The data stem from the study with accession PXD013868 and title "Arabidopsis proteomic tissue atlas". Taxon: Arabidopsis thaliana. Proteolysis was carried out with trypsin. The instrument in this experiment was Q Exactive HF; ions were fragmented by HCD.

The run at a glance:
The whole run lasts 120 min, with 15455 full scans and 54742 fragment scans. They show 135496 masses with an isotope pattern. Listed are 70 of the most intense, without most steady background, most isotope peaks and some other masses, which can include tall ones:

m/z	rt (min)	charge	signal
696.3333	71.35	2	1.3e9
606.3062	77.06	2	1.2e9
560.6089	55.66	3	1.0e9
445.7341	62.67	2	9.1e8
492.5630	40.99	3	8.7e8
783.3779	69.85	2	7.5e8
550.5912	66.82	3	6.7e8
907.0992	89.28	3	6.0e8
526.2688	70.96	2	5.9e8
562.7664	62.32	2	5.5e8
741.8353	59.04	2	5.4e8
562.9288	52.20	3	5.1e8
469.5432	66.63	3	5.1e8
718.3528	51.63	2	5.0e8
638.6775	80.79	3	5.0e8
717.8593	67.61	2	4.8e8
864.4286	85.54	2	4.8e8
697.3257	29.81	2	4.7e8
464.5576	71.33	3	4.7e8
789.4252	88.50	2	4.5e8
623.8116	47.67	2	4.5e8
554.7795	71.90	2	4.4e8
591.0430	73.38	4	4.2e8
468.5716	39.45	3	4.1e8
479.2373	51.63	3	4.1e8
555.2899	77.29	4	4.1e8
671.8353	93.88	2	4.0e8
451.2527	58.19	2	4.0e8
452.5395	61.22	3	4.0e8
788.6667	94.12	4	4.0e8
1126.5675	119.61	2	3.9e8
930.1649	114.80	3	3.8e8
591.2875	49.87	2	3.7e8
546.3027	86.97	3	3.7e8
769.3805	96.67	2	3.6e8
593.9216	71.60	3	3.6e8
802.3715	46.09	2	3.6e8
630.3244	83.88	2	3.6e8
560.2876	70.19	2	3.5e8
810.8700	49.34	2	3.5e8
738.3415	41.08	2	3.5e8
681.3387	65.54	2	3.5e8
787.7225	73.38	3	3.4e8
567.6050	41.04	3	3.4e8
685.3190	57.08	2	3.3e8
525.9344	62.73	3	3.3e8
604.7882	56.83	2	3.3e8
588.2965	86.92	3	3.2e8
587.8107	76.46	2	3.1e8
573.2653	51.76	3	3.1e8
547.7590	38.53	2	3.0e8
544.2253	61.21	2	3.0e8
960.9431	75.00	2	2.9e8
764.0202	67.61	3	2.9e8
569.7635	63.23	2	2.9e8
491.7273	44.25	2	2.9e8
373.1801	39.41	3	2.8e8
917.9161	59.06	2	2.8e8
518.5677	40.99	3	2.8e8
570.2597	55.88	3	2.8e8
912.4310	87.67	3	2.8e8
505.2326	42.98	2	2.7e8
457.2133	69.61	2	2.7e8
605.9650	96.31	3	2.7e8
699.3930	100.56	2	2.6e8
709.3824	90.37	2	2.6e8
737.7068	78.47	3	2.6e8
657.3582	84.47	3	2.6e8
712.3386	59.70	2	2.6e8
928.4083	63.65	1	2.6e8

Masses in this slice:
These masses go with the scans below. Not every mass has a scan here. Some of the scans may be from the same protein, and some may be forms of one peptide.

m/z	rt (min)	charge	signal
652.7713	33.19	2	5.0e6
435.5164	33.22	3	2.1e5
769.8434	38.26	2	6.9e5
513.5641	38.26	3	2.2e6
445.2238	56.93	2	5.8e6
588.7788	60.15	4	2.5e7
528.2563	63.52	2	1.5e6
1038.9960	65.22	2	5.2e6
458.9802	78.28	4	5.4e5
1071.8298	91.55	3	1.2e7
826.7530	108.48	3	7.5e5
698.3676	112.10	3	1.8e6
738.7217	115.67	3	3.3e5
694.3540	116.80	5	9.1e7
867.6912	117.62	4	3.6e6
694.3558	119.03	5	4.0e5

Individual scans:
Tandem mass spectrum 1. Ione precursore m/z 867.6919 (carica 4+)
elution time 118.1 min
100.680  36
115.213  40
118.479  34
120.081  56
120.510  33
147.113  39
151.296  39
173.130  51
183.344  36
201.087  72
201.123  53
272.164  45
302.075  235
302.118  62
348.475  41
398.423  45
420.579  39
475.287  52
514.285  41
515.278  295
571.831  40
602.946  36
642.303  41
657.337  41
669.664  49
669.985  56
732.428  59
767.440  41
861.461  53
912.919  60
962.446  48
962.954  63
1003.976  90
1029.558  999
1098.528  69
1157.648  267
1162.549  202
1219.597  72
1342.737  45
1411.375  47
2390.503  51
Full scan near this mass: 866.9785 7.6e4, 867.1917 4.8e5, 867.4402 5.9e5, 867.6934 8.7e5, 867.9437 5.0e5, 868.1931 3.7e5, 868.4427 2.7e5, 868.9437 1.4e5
Fragment ions:
147.113	y1 +K
475.287	y5
732.428	y8 +GLS
861.461	y9 +E
1029.558	y11 +PA
515.278	y11(2+)
571.831	y12(2+) +I
1342.737	y14 +AE
1219.597	b22(2+)
201.123	y4-NH3(2+)
201.087	internal AE
120.081	imm. F
Matches:
1) AMGTKDVRVDEEFFSLVTVAEIPAEGLSGLGTK with an M+1 precursor (confidence 0.60)
2) something else (confidence 0.40)
From: Ribosomal protein L31e family protein (MIK19.16, A8MR49), if the peptide is right

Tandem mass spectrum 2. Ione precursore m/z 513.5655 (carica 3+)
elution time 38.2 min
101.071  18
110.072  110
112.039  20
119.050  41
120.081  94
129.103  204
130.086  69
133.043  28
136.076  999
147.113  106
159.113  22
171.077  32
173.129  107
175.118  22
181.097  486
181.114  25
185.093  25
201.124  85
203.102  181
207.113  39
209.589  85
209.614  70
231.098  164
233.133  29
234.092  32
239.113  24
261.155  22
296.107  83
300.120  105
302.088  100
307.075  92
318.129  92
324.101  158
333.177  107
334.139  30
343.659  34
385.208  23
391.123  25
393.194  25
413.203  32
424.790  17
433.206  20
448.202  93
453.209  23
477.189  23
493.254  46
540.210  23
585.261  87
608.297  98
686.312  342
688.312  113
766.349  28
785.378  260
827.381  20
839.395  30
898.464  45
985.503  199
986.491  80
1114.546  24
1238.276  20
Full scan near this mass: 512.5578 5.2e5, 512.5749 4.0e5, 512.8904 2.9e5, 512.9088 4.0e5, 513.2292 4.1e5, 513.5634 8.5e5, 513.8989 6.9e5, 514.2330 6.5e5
Fragment ions:
147.113	y1 +K
333.177	y3 +GE
448.202	y4 +D
585.261	y5 +H
686.312	y6 +T
343.659	y6(2+)
785.378	y7 +V
393.194	y7(2+)
898.464	y8 +I
985.503	y9 +S
493.254	y9(2+)
1114.546	y10 +E
608.297	y11(2+) +T
688.312	y12(2+) +C[Carbamidomethyl]
324.101	b2 +YC[Carbamidomethyl]
129.103	y1-H2O
130.086	y1-NH3
296.107	a2
173.129	internal SI-CO
201.124	internal SI
203.102	internal TE-CO
231.098	internal TE
239.113	internal TH
300.120	internal TES-H2O
318.129	internal TES
453.209	internal VTHD
110.072	imm. H
133.043	imm. C(cam)
136.076	imm. Y
Matches:
1) YC[Carbamidomethyl]TESIVTHDGEK (confidence 0.99)
From: Thymidine kinase b (TK1B, F4KBF5)

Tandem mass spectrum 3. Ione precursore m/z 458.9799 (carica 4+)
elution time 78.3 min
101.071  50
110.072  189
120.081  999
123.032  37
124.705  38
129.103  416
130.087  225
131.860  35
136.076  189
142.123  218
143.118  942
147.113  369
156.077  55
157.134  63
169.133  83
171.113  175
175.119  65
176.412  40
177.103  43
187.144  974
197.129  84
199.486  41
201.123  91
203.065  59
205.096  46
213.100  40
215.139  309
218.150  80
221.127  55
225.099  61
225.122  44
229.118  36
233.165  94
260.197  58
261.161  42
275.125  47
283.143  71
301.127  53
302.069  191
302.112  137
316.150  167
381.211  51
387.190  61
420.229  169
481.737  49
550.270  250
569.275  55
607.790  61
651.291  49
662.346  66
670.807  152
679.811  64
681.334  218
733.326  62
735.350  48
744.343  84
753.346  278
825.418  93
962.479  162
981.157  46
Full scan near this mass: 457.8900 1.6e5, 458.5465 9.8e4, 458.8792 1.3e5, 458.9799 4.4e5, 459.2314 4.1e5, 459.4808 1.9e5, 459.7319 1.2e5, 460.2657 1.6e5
Fragment ions:
147.113	y1 +K
260.197	y2 +I
420.229	y3 +C[Carbamidomethyl]
662.346	y5 +LE
825.418	y6 +Y
962.479	y7 +H
481.737	y7(2+)
550.270	y8(2+) +H
607.790	y9(2+) +N[Deamidated]
651.291	y10(2+) +S
679.811	y11(2+) +G
753.346	y12(2+) +F
215.139	b2 +LT
129.103	y1-H2O
130.087	y1-NH3
670.807	y11-H2O(2+)
744.343	y12-H2O(2+)
197.129	b2-H2O
187.144	a2
177.103	internal FG-CO
203.065	internal SN[Deamidated]
205.096	internal FG
233.165	internal IF-CO
261.161	internal IF
275.125	internal HH
301.127	internal HY
110.072	imm. H
120.081	imm. F
136.076	imm. Y
Matches:
1) LTIFGSN[Deamidated]HHYLEC[Carbamidomethyl]IK (confidence 0.98)
From: Gamma-tubulin complex component 2 (GCP2, Q9C5H9)

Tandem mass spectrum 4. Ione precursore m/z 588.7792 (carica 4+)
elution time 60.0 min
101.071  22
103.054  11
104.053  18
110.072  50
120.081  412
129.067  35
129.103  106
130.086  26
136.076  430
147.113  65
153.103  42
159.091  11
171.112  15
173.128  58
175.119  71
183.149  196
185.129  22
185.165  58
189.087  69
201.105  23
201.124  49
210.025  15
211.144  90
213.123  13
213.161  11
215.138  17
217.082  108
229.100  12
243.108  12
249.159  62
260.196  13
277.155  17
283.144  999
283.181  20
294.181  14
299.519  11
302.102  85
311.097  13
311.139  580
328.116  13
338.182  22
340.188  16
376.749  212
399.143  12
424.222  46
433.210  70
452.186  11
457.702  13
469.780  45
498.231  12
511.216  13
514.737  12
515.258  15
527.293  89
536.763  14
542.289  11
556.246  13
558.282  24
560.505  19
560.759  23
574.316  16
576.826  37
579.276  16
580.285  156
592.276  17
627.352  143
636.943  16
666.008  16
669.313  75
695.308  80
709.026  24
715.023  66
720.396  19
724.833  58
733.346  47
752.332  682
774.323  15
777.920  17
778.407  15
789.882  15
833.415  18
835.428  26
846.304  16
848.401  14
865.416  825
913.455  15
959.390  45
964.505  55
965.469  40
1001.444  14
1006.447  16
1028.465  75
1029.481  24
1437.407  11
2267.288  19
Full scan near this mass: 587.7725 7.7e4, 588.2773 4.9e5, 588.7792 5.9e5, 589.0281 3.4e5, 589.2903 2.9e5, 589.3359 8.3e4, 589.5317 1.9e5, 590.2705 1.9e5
Fragment ions:
147.113	y1 +K
260.196	y2 +I
574.316	y5 +NEA
913.455	y8 +MAH
669.313	y12(2+)
733.346	y13(2+) +Q
789.882	y14(2+) +L
833.415	y15(2+) +S
560.505	y20(4+)
211.144	b2 +LP
774.323	b7
129.103	y1-H2O
130.086	y1-NH3
724.833	y13-NH3(2+)
183.149	a2
101.071	imm. Q
104.053	imm. M
110.072	imm. H
560.759	y20(4+) iso1
Matches:
1) LPMSEESLQSAHEMAHNEAIK (confidence 0.90)
From: hypothetical protein (AT9943_LOCUS8886, A0A7G2EIF1)
Apparently also in the isolation window: FYLGDNQYR, charge 2, m/z 588.28; its peaks: y1 175.119, b2 311.139, y2 338.182, b3 424.222, y4 580.285, y5 695.308, y6 752.332, y7 865.416

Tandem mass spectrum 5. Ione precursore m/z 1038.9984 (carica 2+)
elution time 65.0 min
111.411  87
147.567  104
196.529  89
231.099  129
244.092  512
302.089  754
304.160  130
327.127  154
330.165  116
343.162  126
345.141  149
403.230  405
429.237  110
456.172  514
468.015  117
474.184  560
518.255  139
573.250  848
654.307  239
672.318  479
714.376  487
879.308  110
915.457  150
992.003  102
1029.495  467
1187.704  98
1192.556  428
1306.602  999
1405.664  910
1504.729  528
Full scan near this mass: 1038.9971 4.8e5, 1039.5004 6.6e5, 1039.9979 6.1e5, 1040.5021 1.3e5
Fragment ions:
304.160	y2 +ER
403.230	y3 +V
518.255	y4 +D
714.376	y6 +PV
915.457	y8 +SN
1029.495	y9 +N
1192.556	y10 +Y
1306.602	y11 +N
1405.664	y12 +V
1504.729	y13 +V
244.092	b2 +NE
345.141	b3 +T
474.184	b4 +E
573.250	b5 +V
672.318	b6 +V
327.127	b3-H2O
456.172	b4-H2O
654.307	b6-H2O
231.099	internal ET
330.165	internal TEV
429.237	internal TEVV
Matches:
1) NETEVVVNYNSNPVDVER (confidence 0.99)
From: Gb|AAF19572.1 (Q9FF64)

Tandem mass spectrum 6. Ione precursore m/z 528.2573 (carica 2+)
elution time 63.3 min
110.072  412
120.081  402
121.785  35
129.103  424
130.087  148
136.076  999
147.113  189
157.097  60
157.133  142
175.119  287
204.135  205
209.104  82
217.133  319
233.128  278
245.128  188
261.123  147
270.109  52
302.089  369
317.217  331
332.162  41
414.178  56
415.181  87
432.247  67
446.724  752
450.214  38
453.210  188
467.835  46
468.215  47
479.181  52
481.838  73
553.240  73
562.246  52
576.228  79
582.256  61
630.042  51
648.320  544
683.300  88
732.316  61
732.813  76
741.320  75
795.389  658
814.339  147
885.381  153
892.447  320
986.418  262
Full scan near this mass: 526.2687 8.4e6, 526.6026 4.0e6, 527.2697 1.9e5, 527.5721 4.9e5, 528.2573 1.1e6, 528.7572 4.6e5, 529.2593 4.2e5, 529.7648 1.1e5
Fragment ions:
147.113	y1 +K
204.135	y2 +G
317.217	y3 +L
432.247	y4 +D
648.320	y6 +SE
795.389	y7 +F
892.447	y8 +P
446.724	y8(2+)
261.123	b2 +YP
129.103	y1-H2O
130.087	y1-NH3
233.128	a2
217.133	internal PF-CO
245.128	internal PF
332.162	internal PFS
415.181	internal EDLG
479.181	internal FSED
576.228	internal PFSED
120.081	imm. F
136.076	imm. Y
Matches:
1) YPFSEDLGK (confidence 0.99)
From: V-type proton ATPase subunit a2 (VHA-a2, Q9SJT7)

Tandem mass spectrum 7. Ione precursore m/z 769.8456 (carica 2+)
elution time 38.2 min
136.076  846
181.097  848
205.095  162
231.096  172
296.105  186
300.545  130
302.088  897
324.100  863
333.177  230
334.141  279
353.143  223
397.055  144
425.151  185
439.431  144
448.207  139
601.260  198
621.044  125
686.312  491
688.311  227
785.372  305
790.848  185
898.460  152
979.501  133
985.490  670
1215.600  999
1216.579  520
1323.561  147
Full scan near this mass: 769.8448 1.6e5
The same neutral mass as scan 2, in a different charge state and at about the same time. The peaks in common include scan 2's b2, y3, y4, y6, y7, y8, y9 and y12(2+).
Fragment ions:
333.177	y3 +GEK
448.207	y4 +D
686.312	y6 +TH
785.372	y7 +V
898.460	y8 +I
985.490	y9 +S
1215.600	y11 +TE
688.311	y12(2+) +C[Carbamidomethyl]
324.100	b2 +YC[Carbamidomethyl]
425.151	b3 +T
296.105	a2
231.096	internal TE
136.076	imm. Y
Matches:
1) YC[Carbamidomethyl]TESIVTHDGEK (confidence 0.99)
From: Thymidine kinase b (TK1B, F4KBF5)

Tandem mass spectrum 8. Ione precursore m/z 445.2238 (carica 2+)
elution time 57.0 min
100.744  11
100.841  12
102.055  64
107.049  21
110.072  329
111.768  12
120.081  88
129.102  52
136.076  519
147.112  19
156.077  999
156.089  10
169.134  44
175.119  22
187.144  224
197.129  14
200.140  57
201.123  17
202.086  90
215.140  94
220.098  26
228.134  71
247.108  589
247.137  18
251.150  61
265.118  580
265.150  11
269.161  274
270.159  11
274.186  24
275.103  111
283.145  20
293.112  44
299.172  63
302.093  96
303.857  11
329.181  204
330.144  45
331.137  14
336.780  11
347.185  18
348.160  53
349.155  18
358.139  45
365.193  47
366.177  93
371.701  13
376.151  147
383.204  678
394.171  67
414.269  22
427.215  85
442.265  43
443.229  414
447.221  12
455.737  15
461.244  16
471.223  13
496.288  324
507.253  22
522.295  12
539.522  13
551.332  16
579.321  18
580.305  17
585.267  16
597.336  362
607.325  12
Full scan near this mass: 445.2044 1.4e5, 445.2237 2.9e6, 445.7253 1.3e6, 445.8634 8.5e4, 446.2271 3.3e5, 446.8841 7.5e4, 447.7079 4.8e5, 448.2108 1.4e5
Fragment ions:
156.077	y1 +H
269.161	y2 +L
383.204	y3 +N
496.288	y4 +I
597.336	y5 +T
299.172	y5(2+)
293.112	b2 +EY
251.150	y2-H2O
365.193	y3-H2O
366.177	y3-NH3
579.321	y5-H2O
580.305	y5-NH3
371.701	y6-H2O(2+)
275.103	b2-H2O
376.151	b3-H2O
102.055	a1
265.118	a2
187.144	internal TI-CO
197.129	internal TI-H2O
200.140	internal IN-CO
215.140	internal TI
228.134	internal IN
329.181	internal TIN
442.265	internal TINL
110.072	imm. H
136.076	imm. Y
Matches:
1) EYTINLH (confidence 0.99)
From: Ribosomal protein L31e family protein (MIK19.16, A8MR49) (or a close relative)

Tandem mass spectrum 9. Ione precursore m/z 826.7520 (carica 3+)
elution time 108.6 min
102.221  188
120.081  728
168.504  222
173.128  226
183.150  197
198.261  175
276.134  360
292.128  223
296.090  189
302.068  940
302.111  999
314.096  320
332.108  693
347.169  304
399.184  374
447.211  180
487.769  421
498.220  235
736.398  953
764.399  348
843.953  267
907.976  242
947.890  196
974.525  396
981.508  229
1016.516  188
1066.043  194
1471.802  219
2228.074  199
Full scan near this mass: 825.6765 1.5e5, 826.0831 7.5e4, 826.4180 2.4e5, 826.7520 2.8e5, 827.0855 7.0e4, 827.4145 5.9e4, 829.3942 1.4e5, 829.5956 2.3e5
Fragment ions:
1471.802	y13
736.398	y13(2+)
1016.516	y18(2+)
332.108	b3 +EDS
314.096	b3-H2O
498.220	b5-H2O
347.169	internal AFQ
120.081	imm. F
Matches:
1) EDSIAFQVDPSMDLALQELAKR with an M+2 precursor (confidence 0.50)
2) EDSIAFQ[Deamidated]VDPSMDLALQELAKR with an M+1 precursor (confidence 0.05)
3) something else (confidence 0.45)
From: Gamma-tubulin complex component 2 (GCP2, Q9C5H9), if the peptide is right

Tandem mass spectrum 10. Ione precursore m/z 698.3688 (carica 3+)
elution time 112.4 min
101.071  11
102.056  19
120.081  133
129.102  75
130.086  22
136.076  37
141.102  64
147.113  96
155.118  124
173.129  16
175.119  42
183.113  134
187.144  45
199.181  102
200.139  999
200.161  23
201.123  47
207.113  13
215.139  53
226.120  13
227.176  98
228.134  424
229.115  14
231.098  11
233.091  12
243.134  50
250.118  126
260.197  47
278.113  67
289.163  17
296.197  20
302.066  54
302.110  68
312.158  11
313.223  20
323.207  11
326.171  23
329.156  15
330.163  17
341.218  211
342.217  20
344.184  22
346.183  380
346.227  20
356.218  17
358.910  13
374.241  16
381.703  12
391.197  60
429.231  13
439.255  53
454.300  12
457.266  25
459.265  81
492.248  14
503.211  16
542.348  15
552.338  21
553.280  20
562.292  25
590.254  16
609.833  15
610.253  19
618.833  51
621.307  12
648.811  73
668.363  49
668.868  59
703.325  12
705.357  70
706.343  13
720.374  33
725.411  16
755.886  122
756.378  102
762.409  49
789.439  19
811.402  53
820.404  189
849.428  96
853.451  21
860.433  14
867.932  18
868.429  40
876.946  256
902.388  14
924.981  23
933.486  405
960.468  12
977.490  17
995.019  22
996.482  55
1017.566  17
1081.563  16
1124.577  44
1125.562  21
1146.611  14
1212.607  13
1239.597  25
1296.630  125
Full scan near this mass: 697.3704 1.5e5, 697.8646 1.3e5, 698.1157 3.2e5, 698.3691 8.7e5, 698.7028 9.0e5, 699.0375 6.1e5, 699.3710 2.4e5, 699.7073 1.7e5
Fragment ions:
147.113	y1 +K
260.197	y2 +L
374.241	y3 +N
720.374	y5 +QW[Dioxidation]
996.482	y7 +FE
1124.577	y8 +K
1239.597	y9 +D
1296.630	y10 +G
648.811	y10(2+)
705.357	y11(2+) +I
755.886	y12(2+) +T
820.404	y13(2+) +E
876.946	y14(2+) +L
933.486	y15(2+) +L
228.134	b2 +NI
341.218	b3 +L
454.300	b4 +L
860.433	b14(2+)
129.102	y1-H2O
130.086	y1-NH3
811.402	y13-H2O(2+)
867.932	y14-H2O(2+)
868.429	y14-NH3(2+)
924.981	y15-NH3(2+)
323.207	b3-H2O
200.139	a2
313.223	a3
187.144	internal TI-CO
199.181	internal IL-CO
215.139	internal TI
227.176	internal IL
231.098	internal ET
243.134	internal LE
326.171	internal LET-H2O
344.184	internal LET
356.218	internal LLE
391.197	internal DKF
457.266	internal LLET
101.071	imm. Q
102.056	imm. E
120.081	imm. F
Matches:
1) NILLETIGDKFEQW[Dioxidation]NLK (confidence 0.85)
2) something else (confidence 0.15)
From: V-type proton ATPase subunit a2 (VHA-a2, Q9SJT7)

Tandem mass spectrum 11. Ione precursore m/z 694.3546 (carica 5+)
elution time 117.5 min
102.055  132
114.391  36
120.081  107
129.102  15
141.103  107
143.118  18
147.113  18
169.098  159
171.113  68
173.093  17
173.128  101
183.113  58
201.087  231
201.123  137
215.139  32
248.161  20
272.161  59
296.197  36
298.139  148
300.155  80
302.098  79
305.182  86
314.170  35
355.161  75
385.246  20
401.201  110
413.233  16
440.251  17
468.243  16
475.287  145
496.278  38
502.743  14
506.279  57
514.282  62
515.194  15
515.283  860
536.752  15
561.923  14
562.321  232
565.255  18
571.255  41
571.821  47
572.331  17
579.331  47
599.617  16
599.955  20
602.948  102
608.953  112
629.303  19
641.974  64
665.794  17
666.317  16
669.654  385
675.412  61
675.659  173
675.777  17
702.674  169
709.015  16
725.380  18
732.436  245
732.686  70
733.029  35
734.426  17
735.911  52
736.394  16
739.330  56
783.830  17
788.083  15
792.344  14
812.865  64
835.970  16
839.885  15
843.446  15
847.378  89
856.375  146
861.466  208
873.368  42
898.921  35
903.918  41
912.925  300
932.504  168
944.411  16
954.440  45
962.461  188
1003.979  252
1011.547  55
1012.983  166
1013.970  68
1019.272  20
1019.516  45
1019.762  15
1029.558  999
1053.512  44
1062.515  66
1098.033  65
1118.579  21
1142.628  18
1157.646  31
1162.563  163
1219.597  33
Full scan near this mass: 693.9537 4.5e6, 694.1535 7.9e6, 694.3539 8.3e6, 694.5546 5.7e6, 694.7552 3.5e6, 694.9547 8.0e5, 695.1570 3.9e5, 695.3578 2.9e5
Fragment ions:
147.113	y1 +K
248.161	y2 +T
305.182	y3 +G
475.287	y5 +GL
562.321	y6 +S
861.466	y9 +EGL
932.504	y10 +A
1029.558	y11 +P
515.283	y11(2+)
571.821	y12(2+) +I
666.317	b12(2+)
129.102	y1-H2O
201.123	y4-NH3(2+)
1011.547	y11-H2O
506.279	y11-H2O(2+)
141.103	internal PA-CO
143.118	internal VA-CO
169.098	internal PA
171.113	internal VA
173.093	internal AE-CO
201.087	internal AE
272.161	internal TVA
298.139	internal PAE
300.155	internal VAE
314.170	internal AEI
355.161	internal PAEG
401.201	internal TVAE
468.243	internal PAEGL
102.055	imm. E
120.081	imm. F
Matches:
1) AMGTKDVRVDEEFFSLVTVAEIPAEGLSGLGTK with an M+1 precursor (confidence 0.90)
From: Ribosomal protein L31e family protein (MIK19.16, A8MR49)

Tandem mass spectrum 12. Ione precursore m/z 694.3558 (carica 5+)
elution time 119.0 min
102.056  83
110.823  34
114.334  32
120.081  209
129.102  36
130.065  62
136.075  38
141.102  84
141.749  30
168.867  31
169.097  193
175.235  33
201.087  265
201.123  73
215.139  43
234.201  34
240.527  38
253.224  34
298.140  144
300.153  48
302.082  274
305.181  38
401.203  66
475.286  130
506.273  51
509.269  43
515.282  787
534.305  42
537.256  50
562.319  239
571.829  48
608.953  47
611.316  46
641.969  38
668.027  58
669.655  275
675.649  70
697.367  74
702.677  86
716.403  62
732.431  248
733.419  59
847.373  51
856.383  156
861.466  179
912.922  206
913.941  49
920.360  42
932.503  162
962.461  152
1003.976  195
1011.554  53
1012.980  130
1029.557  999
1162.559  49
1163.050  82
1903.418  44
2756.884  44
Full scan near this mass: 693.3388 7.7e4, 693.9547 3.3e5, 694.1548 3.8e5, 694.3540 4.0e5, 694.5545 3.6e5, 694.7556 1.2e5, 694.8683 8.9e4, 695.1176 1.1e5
Fragment ions:
305.181	y3 +GTK
475.286	y5 +GL
562.319	y6 +S
732.431	y8 +GL
861.466	y9 +E
932.503	y10 +A
1029.557	y11 +P
515.282	y11(2+)
571.829	y12(2+) +I
129.102	y1-H2O
201.123	y4-NH3(2+)
1011.554	y11-H2O
506.273	y11-H2O(2+)
141.102	internal PA-CO
169.097	internal PA
201.087	internal AE
298.140	internal PAE
300.153	internal VAE
401.203	internal TVAE
102.056	imm. E
120.081	imm. F
Matches:
1) AMGTKDVRVDEEFFSLVTVAEIPAEGLSGLGTK with an M+1 precursor (confidence 0.90)
From: Ribosomal protein L31e family protein (MIK19.16, A8MR49)

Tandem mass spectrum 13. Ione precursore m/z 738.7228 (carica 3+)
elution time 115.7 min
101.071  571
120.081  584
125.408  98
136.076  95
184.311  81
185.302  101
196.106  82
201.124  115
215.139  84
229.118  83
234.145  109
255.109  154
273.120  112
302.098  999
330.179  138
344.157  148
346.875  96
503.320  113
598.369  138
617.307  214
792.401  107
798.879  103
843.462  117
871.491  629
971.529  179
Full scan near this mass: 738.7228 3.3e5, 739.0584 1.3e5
Fragment ions:
234.145	y2 +SK
503.320	y5 +LGV
871.491	y15(2+)
971.529	y17(2+) +AE
273.120	b3 +GSQ
344.157	b4 +A
255.109	b3-H2O
101.071	imm. Q
136.076	imm. Y
Matches:
1) GSQAEPYLTHLSQWILGVSK (confidence 0.90)
From: Gamma-tubulin complex component 2 (GCP2, Q9C5H9)

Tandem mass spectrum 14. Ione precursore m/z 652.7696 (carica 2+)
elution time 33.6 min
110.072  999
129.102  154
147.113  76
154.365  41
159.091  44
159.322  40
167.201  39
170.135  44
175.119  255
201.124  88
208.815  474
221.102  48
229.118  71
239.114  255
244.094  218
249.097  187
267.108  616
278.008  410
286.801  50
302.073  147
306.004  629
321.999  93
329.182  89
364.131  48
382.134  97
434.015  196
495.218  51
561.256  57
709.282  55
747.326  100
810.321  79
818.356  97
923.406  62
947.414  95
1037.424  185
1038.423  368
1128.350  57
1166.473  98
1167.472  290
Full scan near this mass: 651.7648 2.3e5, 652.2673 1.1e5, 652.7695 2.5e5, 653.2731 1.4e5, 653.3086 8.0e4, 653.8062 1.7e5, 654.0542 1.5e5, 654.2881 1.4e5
Fragment ions:
175.119	y1 +R
810.321	y6
923.406	y7 +L
1038.423	y8 +D
1167.472	y9 +E
267.108	b2 +HE
382.134	b3 +D
495.218	b4 +L
249.097	b2-H2O
239.114	a2
201.124	internal DL-CO
229.118	internal DL
110.072	imm. H
Matches:
1) HEDLTC[Carbamidomethyl]C[Carbamidomethyl]VDR (confidence 0.99)
From: Gamma-tubulin complex component 2 (GCP2, Q9C5H9)

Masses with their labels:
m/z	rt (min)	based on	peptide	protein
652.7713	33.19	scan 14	HEDLTC[Carbamidomethyl]C[Carbamidomethyl]VDR	GCP2
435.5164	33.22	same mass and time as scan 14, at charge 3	HEDLTC[Carbamidomethyl]C[Carbamidomethyl]VDR	GCP2
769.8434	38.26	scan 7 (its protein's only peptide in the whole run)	YC[Carbamidomethyl]TESIVTHDGEK	TK1B (rests on one peptide)
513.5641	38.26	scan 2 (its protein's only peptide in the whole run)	YC[Carbamidomethyl]TESIVTHDGEK	TK1B (rests on one peptide)
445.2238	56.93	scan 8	EYTINLH	MIK19.16 (or a close relative)
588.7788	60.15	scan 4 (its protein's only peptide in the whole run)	LPMSEESLQSAHEMAHNEAIK	hypothetical protein (A0A7G2EIF1) (rests on one peptide)
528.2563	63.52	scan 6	YPFSEDLGK	VHA-a2
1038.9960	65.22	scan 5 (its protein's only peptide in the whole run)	NETEVVVNYNSNPVDVER	Gb|AAF19572.1 (Q9FF64) (rests on one peptide)
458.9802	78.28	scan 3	LTIFGSN[Deamidated]HHYLEC[Carbamidomethyl]IK	GCP2
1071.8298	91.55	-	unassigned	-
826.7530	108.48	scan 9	EDSIAFQVDPSMDLALQELAKR with an M+2 precursor (uncertain)	GCP2, if the peptide is right
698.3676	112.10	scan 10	NILLETIGDKFEQW[Dioxidation]NLK	VHA-a2
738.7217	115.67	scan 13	GSQAEPYLTHLSQWILGVSK	GCP2
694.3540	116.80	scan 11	AMGTKDVRVDEEFFSLVTVAEIPAEGLSGLGTK with an M+1 precursor	MIK19.16
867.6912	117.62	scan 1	AMGTKDVRVDEEFFSLVTVAEIPAEGLSGLGTK with an M+1 precursor (uncertain)	MIK19.16, if the peptide is right
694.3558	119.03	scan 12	AMGTKDVRVDEEFFSLVTVAEIPAEGLSGLGTK with an M+1 precursor	MIK19.16

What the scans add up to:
- Scans 3, 13 and 14: 3 peptides of Gamma-tubulin complex component 2 (GCP2, Q9C5H9). These scans cover residues 328-342, 423-432 and 658-677 of its 678 residues. Scan 9 may belong here too.
- Scans 6 and 10: 2 peptides of V-type proton ATPase subunit a2 (VHA-a2, Q9SJT7). These scans cover residues 269-277 and 304-320 of its 821 residues.
- Scans 8, 11 and 12: 2 peptides of Ribosomal protein L31e family protein (MIK19.16, A8MR49). These scans cover residues 15-21 and 47-79 of its 85 residues. 1 of the peptides could also come from a close relative. Scan 1 may belong here too.